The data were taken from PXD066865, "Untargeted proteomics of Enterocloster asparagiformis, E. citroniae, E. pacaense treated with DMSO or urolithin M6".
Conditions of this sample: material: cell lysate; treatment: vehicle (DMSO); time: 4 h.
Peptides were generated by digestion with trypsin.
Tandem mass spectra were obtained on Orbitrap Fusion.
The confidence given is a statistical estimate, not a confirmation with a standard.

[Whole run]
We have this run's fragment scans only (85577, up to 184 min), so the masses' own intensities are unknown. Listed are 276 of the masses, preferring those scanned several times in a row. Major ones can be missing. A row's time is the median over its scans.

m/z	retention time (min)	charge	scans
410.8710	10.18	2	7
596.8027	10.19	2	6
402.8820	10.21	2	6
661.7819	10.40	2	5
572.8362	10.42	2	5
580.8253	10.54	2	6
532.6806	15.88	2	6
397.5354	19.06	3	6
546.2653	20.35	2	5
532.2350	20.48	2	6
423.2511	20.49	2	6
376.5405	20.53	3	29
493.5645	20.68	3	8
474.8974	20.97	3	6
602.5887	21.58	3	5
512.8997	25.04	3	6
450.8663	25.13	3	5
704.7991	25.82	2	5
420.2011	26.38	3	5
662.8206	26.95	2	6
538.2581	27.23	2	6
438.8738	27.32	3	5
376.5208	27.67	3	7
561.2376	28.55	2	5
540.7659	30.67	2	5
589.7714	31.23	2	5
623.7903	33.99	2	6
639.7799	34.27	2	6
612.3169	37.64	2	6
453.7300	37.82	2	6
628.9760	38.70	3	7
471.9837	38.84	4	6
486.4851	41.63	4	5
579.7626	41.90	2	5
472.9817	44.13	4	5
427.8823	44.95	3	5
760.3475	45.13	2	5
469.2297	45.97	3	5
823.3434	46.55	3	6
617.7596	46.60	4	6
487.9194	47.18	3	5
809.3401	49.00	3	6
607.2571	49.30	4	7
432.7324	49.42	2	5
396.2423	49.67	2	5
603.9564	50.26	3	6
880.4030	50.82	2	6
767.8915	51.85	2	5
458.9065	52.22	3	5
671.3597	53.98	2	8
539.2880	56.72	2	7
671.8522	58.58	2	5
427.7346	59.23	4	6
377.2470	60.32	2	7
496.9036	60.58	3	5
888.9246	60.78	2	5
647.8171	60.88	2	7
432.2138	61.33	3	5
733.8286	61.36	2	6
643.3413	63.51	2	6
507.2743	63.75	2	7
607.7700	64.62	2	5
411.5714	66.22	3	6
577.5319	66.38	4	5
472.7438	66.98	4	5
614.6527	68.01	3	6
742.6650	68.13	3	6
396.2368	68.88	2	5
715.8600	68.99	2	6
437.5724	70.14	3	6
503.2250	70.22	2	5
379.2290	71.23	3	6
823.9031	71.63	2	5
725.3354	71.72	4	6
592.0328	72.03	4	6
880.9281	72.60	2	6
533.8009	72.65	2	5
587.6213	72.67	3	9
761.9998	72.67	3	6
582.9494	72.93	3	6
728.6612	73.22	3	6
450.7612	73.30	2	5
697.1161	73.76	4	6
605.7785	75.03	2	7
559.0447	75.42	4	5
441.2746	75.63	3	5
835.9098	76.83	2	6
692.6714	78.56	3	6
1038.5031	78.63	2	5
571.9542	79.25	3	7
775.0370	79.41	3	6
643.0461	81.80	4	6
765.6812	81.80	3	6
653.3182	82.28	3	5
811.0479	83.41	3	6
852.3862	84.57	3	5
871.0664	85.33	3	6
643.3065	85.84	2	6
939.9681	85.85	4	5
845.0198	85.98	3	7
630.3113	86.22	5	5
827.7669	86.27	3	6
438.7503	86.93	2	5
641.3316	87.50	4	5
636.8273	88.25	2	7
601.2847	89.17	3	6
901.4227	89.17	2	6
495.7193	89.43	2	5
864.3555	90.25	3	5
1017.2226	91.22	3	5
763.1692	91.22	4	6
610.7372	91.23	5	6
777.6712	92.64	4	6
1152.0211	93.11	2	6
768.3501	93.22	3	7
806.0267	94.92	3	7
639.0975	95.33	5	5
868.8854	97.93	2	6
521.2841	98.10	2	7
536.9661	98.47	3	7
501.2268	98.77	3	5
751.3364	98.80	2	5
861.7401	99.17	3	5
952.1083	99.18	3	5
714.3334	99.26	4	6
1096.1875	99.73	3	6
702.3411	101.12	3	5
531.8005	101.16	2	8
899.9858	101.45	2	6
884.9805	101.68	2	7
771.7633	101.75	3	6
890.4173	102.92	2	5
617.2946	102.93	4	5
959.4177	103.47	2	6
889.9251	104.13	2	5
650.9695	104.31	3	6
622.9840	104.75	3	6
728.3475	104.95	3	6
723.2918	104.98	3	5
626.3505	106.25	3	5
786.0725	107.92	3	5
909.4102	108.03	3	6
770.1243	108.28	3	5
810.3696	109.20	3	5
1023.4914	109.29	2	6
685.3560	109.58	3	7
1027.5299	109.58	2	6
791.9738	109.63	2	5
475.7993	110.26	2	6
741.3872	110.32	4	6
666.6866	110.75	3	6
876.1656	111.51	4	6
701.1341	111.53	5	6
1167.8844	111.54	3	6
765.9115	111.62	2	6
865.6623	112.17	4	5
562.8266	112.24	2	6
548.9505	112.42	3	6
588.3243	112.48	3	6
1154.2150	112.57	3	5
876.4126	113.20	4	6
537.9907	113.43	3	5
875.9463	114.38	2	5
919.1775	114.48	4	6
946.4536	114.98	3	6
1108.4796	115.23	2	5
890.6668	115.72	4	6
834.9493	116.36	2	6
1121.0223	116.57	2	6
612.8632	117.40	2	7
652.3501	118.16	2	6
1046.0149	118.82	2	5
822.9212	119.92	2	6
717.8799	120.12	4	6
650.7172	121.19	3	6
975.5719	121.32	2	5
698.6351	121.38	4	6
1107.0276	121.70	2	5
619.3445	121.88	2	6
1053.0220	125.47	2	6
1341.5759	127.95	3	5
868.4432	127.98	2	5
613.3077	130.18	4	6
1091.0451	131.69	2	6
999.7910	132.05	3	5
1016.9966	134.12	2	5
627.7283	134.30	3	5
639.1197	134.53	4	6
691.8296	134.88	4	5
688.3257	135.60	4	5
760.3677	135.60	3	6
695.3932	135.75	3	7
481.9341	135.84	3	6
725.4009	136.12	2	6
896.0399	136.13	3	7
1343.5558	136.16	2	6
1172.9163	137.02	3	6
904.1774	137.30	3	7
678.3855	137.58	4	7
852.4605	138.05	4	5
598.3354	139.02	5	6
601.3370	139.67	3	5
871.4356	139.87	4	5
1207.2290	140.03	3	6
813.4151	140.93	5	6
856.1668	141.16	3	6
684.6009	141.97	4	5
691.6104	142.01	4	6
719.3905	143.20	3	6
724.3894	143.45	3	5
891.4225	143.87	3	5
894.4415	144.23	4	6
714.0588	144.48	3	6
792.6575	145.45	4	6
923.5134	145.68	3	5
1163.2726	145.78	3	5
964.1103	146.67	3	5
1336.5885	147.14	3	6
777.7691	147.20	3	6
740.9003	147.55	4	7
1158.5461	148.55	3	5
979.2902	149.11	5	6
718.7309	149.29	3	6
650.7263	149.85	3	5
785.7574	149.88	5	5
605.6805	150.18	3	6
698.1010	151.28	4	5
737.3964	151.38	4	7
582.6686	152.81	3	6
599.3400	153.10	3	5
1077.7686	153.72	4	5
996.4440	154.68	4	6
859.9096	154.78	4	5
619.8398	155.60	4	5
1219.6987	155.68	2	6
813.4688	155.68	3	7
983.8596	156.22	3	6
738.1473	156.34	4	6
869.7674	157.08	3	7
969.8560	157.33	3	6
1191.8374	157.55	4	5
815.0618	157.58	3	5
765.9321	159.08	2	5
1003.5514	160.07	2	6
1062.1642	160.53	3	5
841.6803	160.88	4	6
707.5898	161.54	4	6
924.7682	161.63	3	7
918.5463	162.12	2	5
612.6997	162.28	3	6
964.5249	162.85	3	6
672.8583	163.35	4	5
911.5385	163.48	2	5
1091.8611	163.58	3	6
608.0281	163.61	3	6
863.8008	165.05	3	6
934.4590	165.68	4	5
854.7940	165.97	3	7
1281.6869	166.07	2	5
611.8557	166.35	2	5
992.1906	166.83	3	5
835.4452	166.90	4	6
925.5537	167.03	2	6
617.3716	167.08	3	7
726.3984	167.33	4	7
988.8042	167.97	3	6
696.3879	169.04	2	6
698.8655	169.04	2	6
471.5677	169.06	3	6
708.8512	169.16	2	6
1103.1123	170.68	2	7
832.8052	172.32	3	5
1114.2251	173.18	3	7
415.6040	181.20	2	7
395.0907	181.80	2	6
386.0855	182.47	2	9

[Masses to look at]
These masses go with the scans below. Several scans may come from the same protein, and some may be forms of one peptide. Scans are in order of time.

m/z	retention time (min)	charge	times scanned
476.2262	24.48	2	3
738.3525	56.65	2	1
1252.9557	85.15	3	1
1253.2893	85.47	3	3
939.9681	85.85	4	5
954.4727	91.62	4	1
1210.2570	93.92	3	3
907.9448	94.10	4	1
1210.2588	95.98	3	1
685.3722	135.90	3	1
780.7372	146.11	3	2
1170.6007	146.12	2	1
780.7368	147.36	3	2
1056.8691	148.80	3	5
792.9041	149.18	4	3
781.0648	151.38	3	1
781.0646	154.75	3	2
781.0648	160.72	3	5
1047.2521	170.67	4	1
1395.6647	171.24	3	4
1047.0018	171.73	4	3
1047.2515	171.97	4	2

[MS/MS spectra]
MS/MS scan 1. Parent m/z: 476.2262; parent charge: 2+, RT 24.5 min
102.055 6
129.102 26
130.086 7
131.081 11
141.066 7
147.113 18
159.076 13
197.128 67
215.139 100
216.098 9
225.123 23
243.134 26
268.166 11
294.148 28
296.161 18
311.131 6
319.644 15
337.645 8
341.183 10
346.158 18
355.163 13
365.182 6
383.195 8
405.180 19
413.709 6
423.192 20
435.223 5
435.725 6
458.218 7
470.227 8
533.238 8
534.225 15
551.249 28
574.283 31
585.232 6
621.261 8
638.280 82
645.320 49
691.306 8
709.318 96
Proposed peptide: ELASQEM(ox)K (prob. 0.99)
Source protein: Substrate-binding domain-containing protein (WMQ36_30060, A0ABV1DFR0, Enterocloster hominis)
Ion assignments:
102.055 6 a1
129.102 26 y1-H2O
130.086 7 y1-NH3
131.081 11 internal AS-CO
141.066 7 internal AS-H2O
147.113 18 y1
159.076 13 internal AS
197.128 67 none
215.139 100 a2
216.098 9 internal SQ
225.123 23 b2-H2O
243.134 26 b2
268.166 11 none
294.148 28 y2
296.161 18 b3-H2O
311.131 6 y5-NH3++
319.644 15 y5++
337.645 8 none
341.183 10 none
346.158 18 y6-H2O++
355.163 13 y6++
365.182 6 none
383.195 8 b4-H2O
405.180 19 y3-H2O
413.709 6 none
423.192 20 y3
435.223 5 none
435.725 6 none
458.218 7 none
470.227 8 none
533.238 8 y4-H2O
534.225 15 y4-NH3
551.249 28 y4
574.283 31 y5-CH4SO
585.232 6 none
621.261 8 y5-NH3
638.280 82 y5
645.320 49 y6-CH4SO
691.306 8 y6-H2O
709.318 96 y6

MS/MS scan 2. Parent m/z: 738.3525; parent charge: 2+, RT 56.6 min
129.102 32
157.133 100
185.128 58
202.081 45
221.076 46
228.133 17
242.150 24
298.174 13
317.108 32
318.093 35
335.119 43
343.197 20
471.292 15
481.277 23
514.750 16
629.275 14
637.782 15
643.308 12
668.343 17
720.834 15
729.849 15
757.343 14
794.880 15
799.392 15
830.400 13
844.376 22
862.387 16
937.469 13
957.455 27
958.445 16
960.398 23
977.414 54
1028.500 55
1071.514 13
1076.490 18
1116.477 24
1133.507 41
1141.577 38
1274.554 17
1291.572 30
Proposed peptide: ALGTGVDKDGNINSD (prob. 0.99)
Source protein: Substrate-binding domain-containing protein (WMQ36_30060, A0ABV1DFR0, Enterocloster hominis)
Ion assignments:
129.102 32 none
157.133 100 a2
185.128 58 b2
202.081 45 internal NS
221.076 46 y2
228.133 17 internal NI
242.150 24 b3
298.174 13 none
317.108 32 y3-H2O
318.093 35 y3-NH3
335.119 43 y3
343.197 20 b4
471.292 15 none
481.277 23 b6-H2O
514.750 16 b11++
629.275 14 none
637.782 15 y13-NH3++
643.308 12 none
668.343 17 none
720.834 15 none
729.849 15 none
757.343 14 none
794.880 15 none
799.392 15 none
830.400 13 none
844.376 22 y8-H2O
862.387 16 y8
937.469 13 none
957.455 27 none
958.445 16 none
960.398 23 y9-NH3
977.414 54 y9
1028.500 55 b11
1071.514 13 none
1076.490 18 y10
1116.477 24 y11-NH3
1133.507 41 y11
1141.577 38 b12
1274.554 17 y13-NH3
1291.572 30 y13

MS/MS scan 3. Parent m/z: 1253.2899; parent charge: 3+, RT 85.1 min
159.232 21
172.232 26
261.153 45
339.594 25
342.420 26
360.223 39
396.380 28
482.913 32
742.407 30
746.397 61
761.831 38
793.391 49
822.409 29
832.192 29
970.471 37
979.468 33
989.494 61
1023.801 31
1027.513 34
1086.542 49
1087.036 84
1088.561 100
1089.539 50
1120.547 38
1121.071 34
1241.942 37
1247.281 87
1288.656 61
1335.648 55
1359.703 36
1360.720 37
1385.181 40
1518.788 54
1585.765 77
Proposed peptide: KALGTGVDKDGNINSDPVGTNADGTATVVQDGSIEVGGK at M+1 (prob. 0.90)
Source protein: Substrate-binding domain-containing protein (WMQ36_30060, A0ABV1DFR0, Enterocloster hominis)
Ion assignments:
159.232 21 none
172.232 26 none
261.153 45 y3
339.594 25 none
342.420 26 none
360.223 39 y4
396.380 28 none
482.913 32 none
742.407 30 b8
746.397 61 y8
761.831 38 none
793.391 49 b16++
822.409 29 none
832.192 29 none
970.471 37 b20++
979.468 33 y21-H2O++
989.494 61 y10
1023.801 31 none
1027.513 34 b21++
1086.542 49 y23++
1087.036 84 y23++ isotope
1088.561 100 y11
1089.539 50 none
1120.547 38 b23++
1121.071 34 none
1241.942 37 none
1247.281 87 precursor-NH3+++
1288.656 61 y13
1335.648 55 none
1359.703 36 y14
1360.720 37 none
1385.181 40 none
1518.788 54 none
1585.765 77 b16

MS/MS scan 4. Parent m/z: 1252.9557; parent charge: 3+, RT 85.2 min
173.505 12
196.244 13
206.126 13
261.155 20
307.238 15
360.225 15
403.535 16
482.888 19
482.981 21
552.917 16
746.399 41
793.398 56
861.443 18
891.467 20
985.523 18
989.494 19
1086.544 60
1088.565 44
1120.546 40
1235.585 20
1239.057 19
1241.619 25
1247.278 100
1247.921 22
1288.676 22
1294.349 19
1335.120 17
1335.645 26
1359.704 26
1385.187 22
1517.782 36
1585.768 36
Proposed peptide: KALGTGVDKDGNINSDPVGTNADGTATVVQDGSIEVGGK (prob. 0.90)
Source protein: Substrate-binding domain-containing protein (WMQ36_30060, A0ABV1DFR0, Enterocloster hominis)
Ion assignments:
173.505 12 none
196.244 13 none
206.126 13 none
261.155 20 y3
307.238 15 none
360.225 15 y4
403.535 16 none
482.888 19 none
482.981 21 none
552.917 16 none
746.399 41 y8
793.398 56 b16++
861.443 18 y9
891.467 20 b18++
985.523 18 b10
989.494 19 y10
1086.544 60 y23++
1088.565 44 y11
1120.546 40 b23++
1235.585 20 y26-H2O++
1239.057 19 none
1241.619 25 none
1247.278 100 precursor-NH3+++
1247.921 22 none
1288.676 22 y13
1294.349 19 none
1335.120 17 none
1335.645 26 none
1359.704 26 y14
1385.187 22 none
1517.782 36 y16
1585.768 36 b16

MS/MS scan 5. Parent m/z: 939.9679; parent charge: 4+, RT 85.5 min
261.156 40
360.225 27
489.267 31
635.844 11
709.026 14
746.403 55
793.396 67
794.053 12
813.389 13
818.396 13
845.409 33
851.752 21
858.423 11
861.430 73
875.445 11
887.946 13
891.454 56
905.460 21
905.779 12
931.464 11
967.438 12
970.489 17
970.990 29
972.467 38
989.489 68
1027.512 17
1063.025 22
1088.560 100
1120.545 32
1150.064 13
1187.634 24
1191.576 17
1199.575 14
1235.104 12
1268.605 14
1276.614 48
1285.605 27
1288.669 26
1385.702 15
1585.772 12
Same neutral mass as scan 4, in a different charge state and at about the same time. The peaks in common include scan 4's b23++, y3, y4, y8, y9, y10, y11 and y13.
Proposed peptide: KALGTGVDKDGNINSDPVGTNADGTATVVQDGSIEVGGK (prob. 0.90)
Source protein: Substrate-binding domain-containing protein (WMQ36_30060, A0ABV1DFR0, Enterocloster hominis)
Ion assignments:
261.156 40 y3
360.225 27 y4
489.267 31 y5
635.844 11 y13-H2O++
709.026 14 b22+++
746.403 55 y8
793.396 67 b16++
794.053 12 none
813.389 13 none
818.396 13 none
845.409 33 none
851.752 21 none
858.423 11 none
861.430 73 y9
875.445 11 none
887.946 13 none
891.454 56 b18++
905.460 21 none
905.779 12 none
931.464 11 none
967.438 12 none
970.489 17 b20++
970.990 29 b20++ isotope
972.467 38 y10-NH3
989.489 68 y10
1027.512 17 b21++
1063.025 22 b22++
1088.560 100 y11
1120.545 32 b23++
1150.064 13 none
1187.634 24 y12
1191.576 17 none
1199.575 14 b25++
1235.104 12 b26++
1268.605 14 none
1276.614 48 b27-H2O++
1285.605 27 b27++
1288.669 26 y13
1385.702 15 none
1585.772 12 b16

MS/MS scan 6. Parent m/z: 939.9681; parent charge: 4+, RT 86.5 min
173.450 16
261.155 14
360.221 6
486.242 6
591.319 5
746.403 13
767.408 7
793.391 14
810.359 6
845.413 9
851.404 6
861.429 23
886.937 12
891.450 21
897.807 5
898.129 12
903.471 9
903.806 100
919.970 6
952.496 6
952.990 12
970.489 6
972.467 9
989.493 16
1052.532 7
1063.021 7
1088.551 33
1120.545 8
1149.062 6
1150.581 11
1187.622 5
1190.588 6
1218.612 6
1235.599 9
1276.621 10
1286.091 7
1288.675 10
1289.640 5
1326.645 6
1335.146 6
Same precursor as scan 5. The peaks in common include that scan's y3, y4, y8, y9, y10, y11, y12 and y13.
Proposed peptide: KALGTGVDKDGNINSDPVGTNADGTATVVQDGSIEVGGK (prob. 0.90)
Source protein: Substrate-binding domain-containing protein (WMQ36_30060, A0ABV1DFR0, Enterocloster hominis)
Ion assignments:
173.450 16 none
261.155 14 y3
360.221 6 y4
486.242 6 y10-H2O++
591.319 5 none
746.403 13 y8
767.408 7 none
793.391 14 b16++
810.359 6 none
845.413 9 none
851.404 6 none
861.429 23 y9
886.937 12 none
891.450 21 b18++
897.807 5 none
898.129 12 none
903.471 9 none
903.806 100 none
919.970 6 b19++
952.496 6 none
952.990 12 none
970.489 6 b20++
972.467 9 y10-NH3
989.493 16 y10
1052.532 7 none
1063.021 7 b22++
1088.551 33 y11
1120.545 8 b23++
1149.062 6 b24++
1150.581 11 none
1187.622 5 y12
1190.588 6 b25-H2O++
1218.612 6 none
1235.599 9 y26-H2O++
1276.621 10 b27-H2O++
1286.091 7 none
1288.675 10 y13
1289.640 5 none
1326.645 6 b28-NH3++
1335.146 6 b28++

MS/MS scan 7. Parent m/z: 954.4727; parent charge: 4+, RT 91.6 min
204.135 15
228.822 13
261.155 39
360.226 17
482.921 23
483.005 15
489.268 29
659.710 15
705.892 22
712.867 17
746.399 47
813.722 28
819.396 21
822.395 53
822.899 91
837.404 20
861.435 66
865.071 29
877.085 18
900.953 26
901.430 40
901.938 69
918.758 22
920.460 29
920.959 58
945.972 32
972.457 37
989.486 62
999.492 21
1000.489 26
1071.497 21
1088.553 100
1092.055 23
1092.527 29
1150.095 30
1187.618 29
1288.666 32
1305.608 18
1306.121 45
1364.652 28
Proposed peptide: K(cm)ALGTGVDKDGNINSDPVGTNADGTATVVQDGSIEVGGK (prob. 0.15) or KALGTGVDK(cm)DGNINSDPVGTNADGTATVVQDGSIEVGGK (prob. 0.15)
Source protein: Substrate-binding domain-containing protein (WMQ36_30060, A0ABV1DFR0, Enterocloster hominis), if the peptide is right
Ion assignments (best match):
204.135 15 y2
228.822 13 none
261.155 39 y3
360.226 17 y4
482.921 23 none
483.005 15 none
489.268 29 y5
659.710 15 none
705.892 22 none
712.867 17 b14-NH3++
746.399 47 y8
813.722 28 none
819.396 21 b25+++
822.395 53 b16++
822.899 91 b16++ isotope
837.404 20 none
861.435 66 y9
865.071 29 none
877.085 18 none
900.953 26 none
901.430 40 none
901.938 69 none
918.758 22 none
920.460 29 b18++
920.959 58 b18++ isotope
945.972 32 none
972.457 37 y10-NH3
989.486 62 y10
999.492 21 b20++
1000.489 26 none
1071.497 21 none
1088.553 100 y11
1092.055 23 none
1092.527 29 none
1150.095 30 none
1187.618 29 y12
1288.666 32 y13
1305.608 18 b27-H2O++
1306.121 45 b27-NH3++
1364.652 28 none

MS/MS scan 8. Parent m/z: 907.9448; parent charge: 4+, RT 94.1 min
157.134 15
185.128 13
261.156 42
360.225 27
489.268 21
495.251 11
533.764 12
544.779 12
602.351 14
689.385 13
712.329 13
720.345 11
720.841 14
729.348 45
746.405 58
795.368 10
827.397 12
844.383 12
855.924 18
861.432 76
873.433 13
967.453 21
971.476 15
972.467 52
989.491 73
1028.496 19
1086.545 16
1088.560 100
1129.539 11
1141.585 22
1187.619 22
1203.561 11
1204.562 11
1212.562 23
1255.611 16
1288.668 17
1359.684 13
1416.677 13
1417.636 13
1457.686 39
Compared with scan 5, this peptide measures about 128.09 Da lighter. Recurring here: that scan's y4, y5, y8, y9, y10, y11, y12 and y13. Shifted by that mass, divided by the ion's charge: scan 5's b16 to 1457.686 (b15 here), b16++ to 729.348 (b15++ here).
Proposed peptide: ALGTGVDKDGNINSDPVGTNADGTATVVQDGSIEVGGK (prob. 0.90)
Source protein: Substrate-binding domain-containing protein (WMQ36_30060, A0ABV1DFR0, Enterocloster hominis)
Ion assignments:
157.134 15 a2
185.128 13 b2
261.156 42 y3
360.225 27 y4
489.268 21 y5
495.251 11 y10++
533.764 12 none
544.779 12 y11++
602.351 14 y6
689.385 13 y7
712.329 13 none
720.345 11 b15-H2O++
720.841 14 b15-NH3++
729.348 45 b15++
746.405 58 y8
795.368 10 none
827.397 12 none
844.383 12 none
855.924 18 b18++
861.432 76 y9
873.433 13 none
967.453 21 none
971.476 15 y10-H2O
972.467 52 y10-NH3
989.491 73 y10
1028.496 19 b11
1086.545 16 y23++
1088.560 100 y11
1129.539 11 none
1141.585 22 b12
1187.619 22 y12
1203.561 11 none
1204.562 11 none
1212.562 23 b26-H2O++
1255.611 16 none
1288.668 17 y13
1359.684 13 none
1416.677 13 none
1417.636 13 none
1457.686 39 b15

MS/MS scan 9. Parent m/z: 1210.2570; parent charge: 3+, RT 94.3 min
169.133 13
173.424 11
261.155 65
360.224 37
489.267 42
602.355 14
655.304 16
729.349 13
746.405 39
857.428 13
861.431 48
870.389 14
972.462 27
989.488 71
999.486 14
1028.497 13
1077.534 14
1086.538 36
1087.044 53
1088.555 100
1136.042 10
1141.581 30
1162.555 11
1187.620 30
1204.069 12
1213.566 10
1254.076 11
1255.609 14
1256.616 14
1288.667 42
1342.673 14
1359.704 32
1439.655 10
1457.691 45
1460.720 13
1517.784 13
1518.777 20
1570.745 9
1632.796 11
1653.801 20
The same neutral mass as scan 8, in a different charge state and at about the same time. The peaks in common include scan 8's y6, y8, y9, y10, y11, y12, y13 and y23++.
Proposed peptide: ALGTGVDKDGNINSDPVGTNADGTATVVQDGSIEVGGK (prob. 0.99)
Source protein: Substrate-binding domain-containing protein (WMQ36_30060, A0ABV1DFR0, Enterocloster hominis)
Ion assignments:
169.133 13 none
173.424 11 none
261.155 65 y3
360.224 37 y4
489.267 42 y5
602.355 14 y6
655.304 16 none
729.349 13 b15++
746.405 39 y8
857.428 13 b9
861.431 48 y9
870.389 14 none
972.462 27 y10-NH3
989.488 71 y10
999.486 14 none
1028.497 13 b11
1077.534 14 y23-H2O++
1086.538 36 y23++
1087.044 53 y23++ isotope
1088.555 100 y11
1136.042 10 none
1141.581 30 b12
1162.555 11 none
1187.620 30 y12
1204.069 12 none
1213.566 10 none
1254.076 11 none
1255.609 14 b13
1256.616 14 b13 isotope
1288.667 42 y13
1342.673 14 b14
1359.704 32 y14
1439.655 10 b15-H2O
1457.691 45 b15
1460.720 13 none
1517.784 13 y16
1518.777 20 y16 isotope
1570.745 9 b33++
1632.796 11 y17
1653.801 20 b17

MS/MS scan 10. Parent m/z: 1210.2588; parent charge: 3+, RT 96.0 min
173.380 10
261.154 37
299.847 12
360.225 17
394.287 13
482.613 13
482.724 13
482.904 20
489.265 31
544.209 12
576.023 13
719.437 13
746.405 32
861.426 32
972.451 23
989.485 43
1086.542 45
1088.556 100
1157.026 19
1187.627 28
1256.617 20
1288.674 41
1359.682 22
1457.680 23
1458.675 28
Same neutral mass as scan 8, in a different charge state, but 2 min later. Shared peaks include that scan's y5, y8, y9, y10, y11, y12, y13 and y23++.
Proposed peptide: ALGTGVDKDGNINSDPVGTNADGTATVVQDGSIEVGGK (prob. 0.90)
Source protein: Substrate-binding domain-containing protein (WMQ36_30060, A0ABV1DFR0, Enterocloster hominis)
Ion assignments:
173.380 10 none
261.154 37 y3
299.847 12 none
360.225 17 y4
394.287 13 none
482.613 13 none
482.724 13 none
482.904 20 none
489.265 31 y5
544.209 12 none
576.023 13 none
719.437 13 none
746.405 32 y8
861.426 32 y9
972.451 23 y10-NH3
989.485 43 y10
1086.542 45 y23++
1088.556 100 y11
1157.026 19 none
1187.627 28 y12
1256.617 20 none
1288.674 41 y13
1359.682 22 none
1457.680 23 b15
1458.675 28 b15 isotope

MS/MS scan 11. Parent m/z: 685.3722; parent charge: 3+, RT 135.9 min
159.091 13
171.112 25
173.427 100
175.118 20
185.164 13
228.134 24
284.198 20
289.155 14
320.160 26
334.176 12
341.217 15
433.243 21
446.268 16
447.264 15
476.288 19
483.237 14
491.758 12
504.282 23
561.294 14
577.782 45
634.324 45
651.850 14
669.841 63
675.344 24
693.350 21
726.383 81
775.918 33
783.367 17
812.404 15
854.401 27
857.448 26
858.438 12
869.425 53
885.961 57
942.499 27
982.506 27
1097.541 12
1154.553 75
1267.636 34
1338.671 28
Proposed peptide: GIIGYVLAIGDIGHNDSIAR (prob. 0.99)
Source protein: Substrate-binding domain-containing protein (WMQ36_30060, A0ABV1DFR0, Enterocloster hominis)
Ion assignments:
159.091 13 none
171.112 25 b2
173.427 100 none
175.118 20 y1
185.164 13 none
228.134 24 none
284.198 20 b3
289.155 14 none
320.160 26 internal GYV
334.176 12 internal IGY
341.217 15 b4
433.243 21 internal IGYV
446.268 16 y4
447.264 15 none
476.288 19 a5
483.237 14 y9-NH3++
491.758 12 y9++
504.282 23 b5
561.294 14 y5
577.782 45 y11++
634.324 45 y12++
651.850 14 none
669.841 63 y13++
675.344 24 y6
693.350 21 none
726.383 81 y14++
775.918 33 y15++
783.367 17 none
812.404 15 y7
854.401 27 none
857.448 26 y16++
858.438 12 none
869.425 53 y8
885.961 57 y17++
942.499 27 y18++
982.506 27 y9
1097.541 12 y10
1154.553 75 y11
1267.636 34 y12
1338.671 28 y13

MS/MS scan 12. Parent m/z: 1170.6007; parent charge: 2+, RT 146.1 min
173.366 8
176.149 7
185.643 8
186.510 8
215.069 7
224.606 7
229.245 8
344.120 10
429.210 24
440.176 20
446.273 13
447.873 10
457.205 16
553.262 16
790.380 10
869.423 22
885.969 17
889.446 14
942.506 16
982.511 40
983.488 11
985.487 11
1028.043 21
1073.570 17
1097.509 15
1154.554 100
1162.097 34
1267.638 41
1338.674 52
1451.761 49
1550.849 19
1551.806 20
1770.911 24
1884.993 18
Against scan 11, the neutral mass is about 286.09 Da heavier. Recurring here: that scan's y4, y8, y9, y11, y12, y13, y17++ and y18++. Shifted by that mass: scan 11's b2 to 457.205 (b5 here), b5 to 790.380 (b8 here).
Proposed peptide: NGDGIIGYVLAIGDIGHNDSIAR (prob. 0.99)
Source protein: Substrate-binding domain-containing protein (WMQ36_30060, A0ABV1DFR0, Enterocloster hominis)
Ion assignments:
173.366 8 none
176.149 7 none
185.643 8 none
186.510 8 none
215.069 7 none
224.606 7 none
229.245 8 none
344.120 10 b4
429.210 24 a5
440.176 20 b5-NH3
446.273 13 y4
447.873 10 none
457.205 16 b5
553.262 16 b6-NH3
790.380 10 b8
869.423 22 y8
885.969 17 y17++
889.446 14 b9
942.506 16 y18++
982.511 40 y9
983.488 11 none
985.487 11 b10-NH3
1028.043 21 none
1073.570 17 b11
1097.509 15 none
1154.554 100 y11
1162.097 34 precursor-NH3++
1267.638 41 y12
1338.674 52 y13
1451.761 49 y14
1550.849 19 y15
1551.806 20 none
1770.911 24 y17
1884.993 18 none

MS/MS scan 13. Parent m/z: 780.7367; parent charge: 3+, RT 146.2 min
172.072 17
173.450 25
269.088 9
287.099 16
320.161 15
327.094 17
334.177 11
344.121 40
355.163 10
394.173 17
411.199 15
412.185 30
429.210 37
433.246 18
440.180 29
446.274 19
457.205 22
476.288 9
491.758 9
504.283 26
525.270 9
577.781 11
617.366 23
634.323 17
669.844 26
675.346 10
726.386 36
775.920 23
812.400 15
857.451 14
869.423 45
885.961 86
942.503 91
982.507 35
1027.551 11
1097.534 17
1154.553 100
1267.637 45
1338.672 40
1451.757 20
The same neutral mass as scan 12, at another charge and at about the same time. Recurring here: scan 12's y8, y9, y11, y12, y13, y14, y17++ and y18++.
Proposed peptide: NGDGIIGYVLAIGDIGHNDSIAR (prob. 0.99)
Source protein: Substrate-binding domain-containing protein (WMQ36_30060, A0ABV1DFR0, Enterocloster hominis)
Ion assignments:
172.072 17 b2
173.450 25 none
269.088 9 b3-H2O
287.099 16 b3
320.161 15 internal GYV
327.094 17 b4-NH3
334.177 11 internal IGY
344.121 40 b4
355.163 10 none
394.173 17 none
411.199 15 none
412.185 30 none
429.210 37 a5
433.246 18 internal IGYV
440.180 29 b5-NH3
446.274 19 y4
457.205 22 b5
476.288 9 none
491.758 9 y9++
504.283 26 none
525.270 9 none
577.781 11 y11++
617.366 23 none
634.323 17 y12++
669.844 26 y13++
675.346 10 y6
726.386 36 y14++
775.920 23 y15++
812.400 15 y7
857.451 14 y16++
869.423 45 y8
885.961 86 y17++
942.503 91 y18++
982.507 35 y9
1027.551 11 y20++
1097.534 17 y10
1154.553 100 y11
1267.637 45 y12
1338.672 40 y13
1451.757 20 y14

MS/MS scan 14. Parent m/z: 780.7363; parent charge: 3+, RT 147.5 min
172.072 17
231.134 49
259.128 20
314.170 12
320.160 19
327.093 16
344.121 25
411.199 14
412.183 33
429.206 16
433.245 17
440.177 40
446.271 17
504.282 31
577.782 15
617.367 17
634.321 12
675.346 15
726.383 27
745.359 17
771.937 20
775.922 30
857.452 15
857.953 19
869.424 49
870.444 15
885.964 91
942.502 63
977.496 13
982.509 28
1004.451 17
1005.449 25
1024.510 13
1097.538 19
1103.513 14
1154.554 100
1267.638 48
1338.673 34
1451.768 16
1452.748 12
The same neutral mass as scan 12, in a different charge state. Recurring here: scan 12's y8, y9, y11, y12, y13, y14, y17++ and y18++.
Proposed peptide: NGDGIIGYVLAIGDIGHNDSIAR (prob. 0.99)
Source protein: Substrate-binding domain-containing protein (WMQ36_30060, A0ABV1DFR0, Enterocloster hominis)
Ion assignments:
172.072 17 b2
231.134 49 none
259.128 20 none
314.170 12 none
320.160 19 internal GYV
327.093 16 b4-NH3
344.121 25 b4
411.199 14 none
412.183 33 none
429.206 16 none
433.245 17 internal IGYV
440.177 40 b5-NH3
446.271 17 y4
504.282 31 none
577.782 15 y11++
617.367 17 none
634.321 12 y12++
675.346 15 y6
726.383 27 y14++
745.359 17 none
771.937 20 none
775.922 30 y15++
857.452 15 y16++
857.953 19 y16++ isotope
869.424 49 y8
870.444 15 none
885.964 91 y17++
942.502 63 y18++
977.496 13 none
982.509 28 y9
1004.451 17 none
1005.449 25 none
1024.510 13 none
1097.538 19 y10
1103.513 14 none
1154.554 100 y11
1267.638 48 y12
1338.673 34 y13
1451.768 16 y14
1452.748 12 none

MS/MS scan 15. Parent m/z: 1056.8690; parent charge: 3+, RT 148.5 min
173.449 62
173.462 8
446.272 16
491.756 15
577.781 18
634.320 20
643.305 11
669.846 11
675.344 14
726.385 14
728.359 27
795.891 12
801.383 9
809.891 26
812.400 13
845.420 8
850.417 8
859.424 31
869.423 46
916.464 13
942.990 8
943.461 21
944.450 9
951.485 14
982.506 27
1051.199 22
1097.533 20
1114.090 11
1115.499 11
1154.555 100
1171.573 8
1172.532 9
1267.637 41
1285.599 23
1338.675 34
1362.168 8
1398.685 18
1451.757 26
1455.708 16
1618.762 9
Relative to scan 13, this peptide measures about 828.40 Da heavier. Recurring here: scan 13's y11, y11++, y12, y12++, y13, y13++, y14 and y14++. Shifted by that mass: that scan's b3 to 1115.499 (b10 here), b5 to 1285.599 (b12 here).
Proposed peptide: NIDTIDRN(deam)GDGIIGYVLAIGDIGHNDSIAR (prob. 0.80) or N(deam)IDTIDRNGDGIIGYVLAIGDIGHNDSIAR (prob. 0.15)
Source protein: Substrate-binding domain-containing protein (WMQ36_30060, A0ABV1DFR0, Enterocloster hominis)
Ion assignments (best match):
173.449 62 none
173.462 8 none
446.272 16 y4
491.756 15 y9++
577.781 18 y11++
634.320 20 y12++
643.305 11 b12++
669.846 11 y13++
675.344 14 y6
726.385 14 y14++
728.359 27 b14++
795.891 12 none
801.383 9 b15-NH3++
809.891 26 b15++
812.400 13 y7
845.420 8 none
850.417 8 b16-H2O++
859.424 31 b16++
869.423 46 y8
916.464 13 none
942.990 8 none
943.461 21 none
944.450 9 none
951.485 14 b18++
982.506 27 y9
1051.199 22 precursor-NH3+++
1097.533 20 y10
1114.090 11 none
1115.499 11 b10
1154.555 100 y11
1171.573 8 none
1172.532 9 none
1267.637 41 y12
1285.599 23 b12
1338.675 34 y13
1362.168 8 b26++
1398.685 18 b13
1451.757 26 y14
1455.708 16 b14
1618.762 9 b15

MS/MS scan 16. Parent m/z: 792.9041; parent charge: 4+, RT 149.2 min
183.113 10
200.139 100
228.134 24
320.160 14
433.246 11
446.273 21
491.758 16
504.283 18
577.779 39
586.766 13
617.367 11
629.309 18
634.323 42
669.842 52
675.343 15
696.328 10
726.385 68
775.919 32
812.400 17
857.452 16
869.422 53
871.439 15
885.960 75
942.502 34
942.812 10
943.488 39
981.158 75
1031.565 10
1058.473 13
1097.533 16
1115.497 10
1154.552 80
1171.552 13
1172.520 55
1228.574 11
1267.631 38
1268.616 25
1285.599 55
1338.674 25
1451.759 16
Against scan 13, this peptide measures about 828.40 Da heavier. Recurring here: that scan's y13, y13++, y14, y14++, y15++, y16++, y17++ and y18++. Moved by the same mass: scan 13's b3 to 1115.497 (b10 here), b4 to 1172.520 (b11 here), b5 to 1285.599 (b12 here).
Proposed peptide: NIDTIDRN(deam)GDGIIGYVLAIGDIGHNDSIAR (prob. 0.85)
Source protein: Substrate-binding domain-containing protein (WMQ36_30060, A0ABV1DFR0, Enterocloster hominis)
Ion assignments:
183.113 10 none
200.139 100 a2
228.134 24 b2
320.160 14 internal GYV
433.246 11 internal IGYV
446.273 21 y4
491.758 16 y9++
504.283 18 none
577.779 39 y11++
586.766 13 b11++
617.367 11 none
629.309 18 none
634.323 42 y12++
669.842 52 y13++
675.343 15 y6
696.328 10 none
726.385 68 y14++
775.919 32 y15++
812.400 17 y7
857.452 16 y16++
869.422 53 y8
871.439 15 y25+++
885.960 75 y17++
942.502 34 y18++
942.812 10 y27+++
943.488 39 none
981.158 75 y28+++
1031.565 10 none
1058.473 13 none
1097.533 16 y10
1115.497 10 b10
1154.552 80 y11
1171.552 13 none
1172.520 55 b11
1228.574 11 none
1267.631 38 y12
1268.616 25 none
1285.599 55 b12
1338.674 25 y13
1451.759 16 y14

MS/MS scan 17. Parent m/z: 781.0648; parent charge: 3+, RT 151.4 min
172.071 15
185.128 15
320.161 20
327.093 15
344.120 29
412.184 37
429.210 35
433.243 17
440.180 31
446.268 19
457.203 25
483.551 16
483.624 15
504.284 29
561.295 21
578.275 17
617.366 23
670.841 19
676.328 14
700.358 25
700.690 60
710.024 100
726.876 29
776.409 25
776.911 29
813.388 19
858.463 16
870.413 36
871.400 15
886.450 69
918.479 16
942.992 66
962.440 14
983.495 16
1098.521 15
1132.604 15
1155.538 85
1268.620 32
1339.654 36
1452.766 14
Compared with scan 13, this peptide measures about 0.98 Da heavier. Recurring here: that scan's b2, b4, b5 and y4. Moved by the same mass: that scan's y6 to 676.328, y7 to 813.388, y8 to 870.413, y9 to 983.495, y10 to 1098.521.
Proposed peptide: NGDGIIGYVLAIGDIGHN(deam)DSIAR (prob. 0.99)
Source protein: Substrate-binding domain-containing protein (WMQ36_30060, A0ABV1DFR0, Enterocloster hominis)
Ion assignments:
172.071 15 b2
185.128 15 internal LA
320.161 20 internal GYV
327.093 15 b4-NH3
344.120 29 b4
412.184 37 none
429.210 35 a5
433.243 17 internal IGYV
440.180 31 b5-NH3
446.268 19 y4
457.203 25 b5
483.551 16 none
483.624 15 none
504.284 29 none
561.295 21 y5
578.275 17 y11++
617.366 23 none
670.841 19 none
676.328 14 y6
700.358 25 none
700.690 60 none
710.024 100 none
726.876 29 y14++
776.409 25 y15++
776.911 29 y15++ isotope
813.388 19 y7
858.463 16 none
870.413 36 y8
871.400 15 none
886.450 69 y17++
918.479 16 none
942.992 66 y18++
962.440 14 none
983.495 16 y9
1098.521 15 y10
1132.604 15 none
1155.538 85 y11
1268.620 32 y12
1339.654 36 y13
1452.766 14 y14

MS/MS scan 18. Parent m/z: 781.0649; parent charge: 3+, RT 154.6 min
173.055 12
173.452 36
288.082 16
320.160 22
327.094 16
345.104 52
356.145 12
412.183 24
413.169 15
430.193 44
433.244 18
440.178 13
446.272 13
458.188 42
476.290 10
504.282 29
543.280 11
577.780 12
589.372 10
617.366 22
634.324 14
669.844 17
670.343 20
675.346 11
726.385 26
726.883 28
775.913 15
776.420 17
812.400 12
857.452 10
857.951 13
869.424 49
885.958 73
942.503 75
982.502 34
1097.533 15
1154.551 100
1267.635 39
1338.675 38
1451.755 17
Relative to scan 13, this peptide measures about 0.98 Da heavier. The peaks in common include scan 13's y13, y13++, y14, y14++, y15++, y16++, y17++ and y18++. Moved by the same mass: scan 13's b2 to 173.055, b3 to 288.082, b4 to 345.104, b5 to 458.188.
Proposed peptide: N(deam)GDGIIGYVLAIGDIGHNDSIAR (prob. 0.95)
Source protein: Substrate-binding domain-containing protein (WMQ36_30060, A0ABV1DFR0, Enterocloster hominis)
Ion assignments:
173.055 12 b2
173.452 36 none
288.082 16 b3
320.160 22 internal GYV
327.094 16 b4-H2O
345.104 52 b4
356.145 12 none
412.183 24 none
413.169 15 none
430.193 44 a5
433.244 18 internal IGYV
440.178 13 b5-H2O
446.272 13 y4
458.188 42 b5
476.290 10 none
504.282 29 none
543.280 11 none
577.780 12 y11++
589.372 10 none
617.366 22 none
634.324 14 y12++
669.844 17 y13++
670.343 20 y13++ isotope
675.346 11 y6
726.385 26 y14++
726.883 28 y14++ isotope
775.913 15 y15++
776.420 17 y15++ isotope
812.400 12 y7
857.452 10 y16++
857.951 13 y16++ isotope
869.424 49 y8
885.958 73 y17++
942.503 75 y18++
982.502 34 y9
1097.533 15 y10
1154.551 100 y11
1267.635 39 y12
1338.675 38 y13
1451.755 17 y14

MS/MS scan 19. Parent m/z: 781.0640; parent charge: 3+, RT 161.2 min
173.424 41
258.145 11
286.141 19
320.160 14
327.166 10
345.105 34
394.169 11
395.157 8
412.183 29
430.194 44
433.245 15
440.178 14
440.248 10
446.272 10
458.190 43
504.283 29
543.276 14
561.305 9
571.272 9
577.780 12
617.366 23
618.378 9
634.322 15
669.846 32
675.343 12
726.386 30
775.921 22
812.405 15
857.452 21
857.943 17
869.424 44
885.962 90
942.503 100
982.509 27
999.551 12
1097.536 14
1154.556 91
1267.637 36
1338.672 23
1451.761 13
The same precursor as scan 18, but 7 min later. Recurring here: that scan's y13, y13++, y14, y14++, y15++, y16++, y17++ and y18++.
Proposed peptide: N(deam)GDGIIGYVLAIGDIGHNDSIAR (prob. 0.95)
Source protein: Substrate-binding domain-containing protein (WMQ36_30060, A0ABV1DFR0, Enterocloster hominis)
Ion assignments:
173.424 41 none
258.145 11 none
286.141 19 internal DGI
320.160 14 internal GYV
327.166 10 none
345.105 34 b4
394.169 11 none
395.157 8 none
412.183 29 none
430.194 44 a5
433.245 15 internal IGYV
440.178 14 b5-H2O
440.248 10 none
446.272 10 y4
458.190 43 b5
504.283 29 none
543.276 14 a6
561.305 9 y5
571.272 9 b6
577.780 12 y11++
617.366 23 none
618.378 9 none
634.322 15 y12++
669.846 32 y13++
675.343 12 y6
726.386 30 y14++
775.921 22 y15++
812.405 15 y7
857.452 21 y16++
857.943 17 none
869.424 44 y8
885.962 90 y17++
942.503 100 y18++
982.509 27 y9
999.551 12 none
1097.536 14 y10
1154.556 91 y11
1267.637 36 y12
1338.672 23 y13
1451.761 13 y14

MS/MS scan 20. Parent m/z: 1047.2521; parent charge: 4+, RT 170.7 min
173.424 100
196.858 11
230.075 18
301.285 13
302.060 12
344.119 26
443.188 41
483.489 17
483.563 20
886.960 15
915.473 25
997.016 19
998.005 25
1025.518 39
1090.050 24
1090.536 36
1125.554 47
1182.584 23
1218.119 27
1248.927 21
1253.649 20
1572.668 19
Proposed peptide: DNNVPTFGYDANSDAVAAIAEGYGGTISQHADVQAYLTLR at M+1 (prob. 0.60)
Source protein: Substrate-binding domain-containing protein (WMQ36_30060, A0ABV1DFR0, Enterocloster hominis), if the peptide is right
Ion assignments:
173.424 100 none
196.858 11 none
230.075 18 b2
301.285 13 none
302.060 12 none
344.119 26 b3
443.188 41 b4
483.489 17 none
483.563 20 none
886.960 15 y16++
915.473 25 y17++
997.016 19 y18++
998.005 25 none
1025.518 39 y19++
1090.050 24 y20++
1090.536 36 none
1125.554 47 y21++
1182.584 23 none
1218.119 27 none
1248.927 21 none
1253.649 20 none
1572.668 19 none

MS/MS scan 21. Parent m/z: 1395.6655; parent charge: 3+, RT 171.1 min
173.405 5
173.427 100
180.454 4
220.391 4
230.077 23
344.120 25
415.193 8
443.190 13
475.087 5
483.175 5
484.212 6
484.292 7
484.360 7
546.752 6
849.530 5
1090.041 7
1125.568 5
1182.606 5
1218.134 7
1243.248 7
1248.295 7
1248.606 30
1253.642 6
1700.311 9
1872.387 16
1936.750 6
Proposed peptide: DNNVPTFGYDANSDAVAAIAEGYGGTISQHADVQAYLTLR (prob. 0.60)
Source protein: Substrate-binding domain-containing protein (WMQ36_30060, A0ABV1DFR0, Enterocloster hominis), if the peptide is right
Ion assignments:
173.405 5 none
173.427 100 none
180.454 4 none
220.391 4 none
230.077 23 b2
344.120 25 b3
415.193 8 a4
443.190 13 b4
475.087 5 none
483.175 5 none
484.212 6 none
484.292 7 none
484.360 7 none
546.752 6 none
849.530 5 none
1090.041 7 y20++
1125.568 5 y21++
1182.606 5 none
1218.134 7 none
1243.248 7 none
1248.295 7 none
1248.606 30 none
1253.642 6 none
1700.311 9 none
1872.387 16 none
1936.750 6 none

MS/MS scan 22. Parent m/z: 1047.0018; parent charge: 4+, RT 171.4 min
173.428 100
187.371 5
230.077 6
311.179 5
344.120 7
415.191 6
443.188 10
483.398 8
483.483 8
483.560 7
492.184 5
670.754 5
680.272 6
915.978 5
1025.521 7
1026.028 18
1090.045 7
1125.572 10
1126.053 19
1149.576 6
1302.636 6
Proposed peptide: DNNVPTFGYDANSDAVAAIAEGYGGTISQHADVQAYLTLR (prob. 0.60)
Source protein: Substrate-binding domain-containing protein (WMQ36_30060, A0ABV1DFR0, Enterocloster hominis), if the peptide is right
Ion assignments:
173.428 100 none
187.371 5 none
230.077 6 b2
311.179 5 none
344.120 7 b3
415.191 6 a4
443.188 10 b4
483.398 8 none
483.483 8 none
483.560 7 none
492.184 5 none
670.754 5 none
680.272 6 none
915.978 5 none
1025.521 7 y19++
1026.028 18 none
1090.045 7 y20++
1125.572 10 none
1126.053 19 none
1149.576 6 none
1302.636 6 none

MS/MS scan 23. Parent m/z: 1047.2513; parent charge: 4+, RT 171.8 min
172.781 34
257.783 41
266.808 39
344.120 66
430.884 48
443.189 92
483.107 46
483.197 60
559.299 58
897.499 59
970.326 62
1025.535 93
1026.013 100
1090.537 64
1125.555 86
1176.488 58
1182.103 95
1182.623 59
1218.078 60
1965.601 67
Proposed peptide: DNNVPTFGYDANSDAVAAIAEGYGGTISQHADVQAYLTLR at M+1 (prob. 0.60)
Source protein: Substrate-binding domain-containing protein (WMQ36_30060, A0ABV1DFR0, Enterocloster hominis), if the peptide is right
Ion assignments:
172.781 34 none
257.783 41 none
266.808 39 none
344.120 66 b3
430.884 48 none
443.189 92 b4
483.107 46 none
483.197 60 none
559.299 58 none
897.499 59 none
970.326 62 none
1025.535 93 none
1026.013 100 none
1090.537 64 none
1125.555 86 y21++
1176.488 58 b11-H2O
1182.103 95 y22++
1182.623 59 none
1218.078 60 none
1965.601 67 none

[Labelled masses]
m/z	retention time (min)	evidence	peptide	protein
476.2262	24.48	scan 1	ELASQEM(ox)K	Substrate-binding domain-containing protein (A0ABV1DFR0)
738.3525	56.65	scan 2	ALGTGVDKDGNINSD	Substrate-binding domain-containing protein (A0ABV1DFR0)
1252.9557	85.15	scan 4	KALGTGVDKDGNINSDPVGTNADGTATVVQDGSIEVGGK	Substrate-binding domain-containing protein (A0ABV1DFR0)
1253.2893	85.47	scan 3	KALGTGVDKDGNINSDPVGTNADGTATVVQDGSIEVGGK at M+1	Substrate-binding domain-containing protein (A0ABV1DFR0)
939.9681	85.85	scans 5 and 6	KALGTGVDKDGNINSDPVGTNADGTATVVQDGSIEVGGK	Substrate-binding domain-containing protein (A0ABV1DFR0)
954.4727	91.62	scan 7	K(cm)ALGTGVDKDGNINSDPVGTNADGTATVVQDGSIEVGGK (only a guess)	Substrate-binding domain-containing protein (A0ABV1DFR0), if the peptide is right
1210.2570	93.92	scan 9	ALGTGVDKDGNINSDPVGTNADGTATVVQDGSIEVGGK	Substrate-binding domain-containing protein (A0ABV1DFR0)
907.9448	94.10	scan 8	ALGTGVDKDGNINSDPVGTNADGTATVVQDGSIEVGGK	Substrate-binding domain-containing protein (A0ABV1DFR0)
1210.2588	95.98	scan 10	ALGTGVDKDGNINSDPVGTNADGTATVVQDGSIEVGGK	Substrate-binding domain-containing protein (A0ABV1DFR0)
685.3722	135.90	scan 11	GIIGYVLAIGDIGHNDSIAR	Substrate-binding domain-containing protein (A0ABV1DFR0)
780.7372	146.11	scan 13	NGDGIIGYVLAIGDIGHNDSIAR	Substrate-binding domain-containing protein (A0ABV1DFR0)
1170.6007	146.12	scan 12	NGDGIIGYVLAIGDIGHNDSIAR	Substrate-binding domain-containing protein (A0ABV1DFR0)
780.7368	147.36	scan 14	NGDGIIGYVLAIGDIGHNDSIAR	Substrate-binding domain-containing protein (A0ABV1DFR0)
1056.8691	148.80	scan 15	NIDTIDRN(deam)GDGIIGYVLAIGDIGHNDSIAR (site uncertain)	Substrate-binding domain-containing protein (A0ABV1DFR0)
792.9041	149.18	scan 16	NIDTIDRN(deam)GDGIIGYVLAIGDIGHNDSIAR	Substrate-binding domain-containing protein (A0ABV1DFR0)
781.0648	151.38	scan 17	NGDGIIGYVLAIGDIGHN(deam)DSIAR	Substrate-binding domain-containing protein (A0ABV1DFR0)
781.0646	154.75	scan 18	N(deam)GDGIIGYVLAIGDIGHNDSIAR	Substrate-binding domain-containing protein (A0ABV1DFR0)
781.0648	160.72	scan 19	N(deam)GDGIIGYVLAIGDIGHNDSIAR	Substrate-binding domain-containing protein (A0ABV1DFR0)
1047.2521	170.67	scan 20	DNNVPTFGYDANSDAVAAIAEGYGGTISQHADVQAYLTLR at M+1 (uncertain)	Substrate-binding domain-containing protein (A0ABV1DFR0), if the peptide is right
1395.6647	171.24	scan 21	DNNVPTFGYDANSDAVAAIAEGYGGTISQHADVQAYLTLR (uncertain)	Substrate-binding domain-containing protein (A0ABV1DFR0), if the peptide is right
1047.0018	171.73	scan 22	DNNVPTFGYDANSDAVAAIAEGYGGTISQHADVQAYLTLR (uncertain)	Substrate-binding domain-containing protein (A0ABV1DFR0), if the peptide is right
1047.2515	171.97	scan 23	DNNVPTFGYDANSDAVAAIAEGYGGTISQHADVQAYLTLR at M+1 (uncertain)	Substrate-binding domain-containing protein (A0ABV1DFR0), if the peptide is right

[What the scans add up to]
- Scans 1, 2, 3, 4, 5, 6, 8, 9, 10, 11, 12, 13, 14, 15, 16, 17, 18 and 19: 7 peptides of Substrate-binding domain-containing protein (WMQ36_30060, A0ABV1DFR0, Enterocloster hominis). These scans cover residues 118-147, 153-191 and 197-204 of its 298 residues. Scans 7, 20, 21, 22 and 23 may belong here too.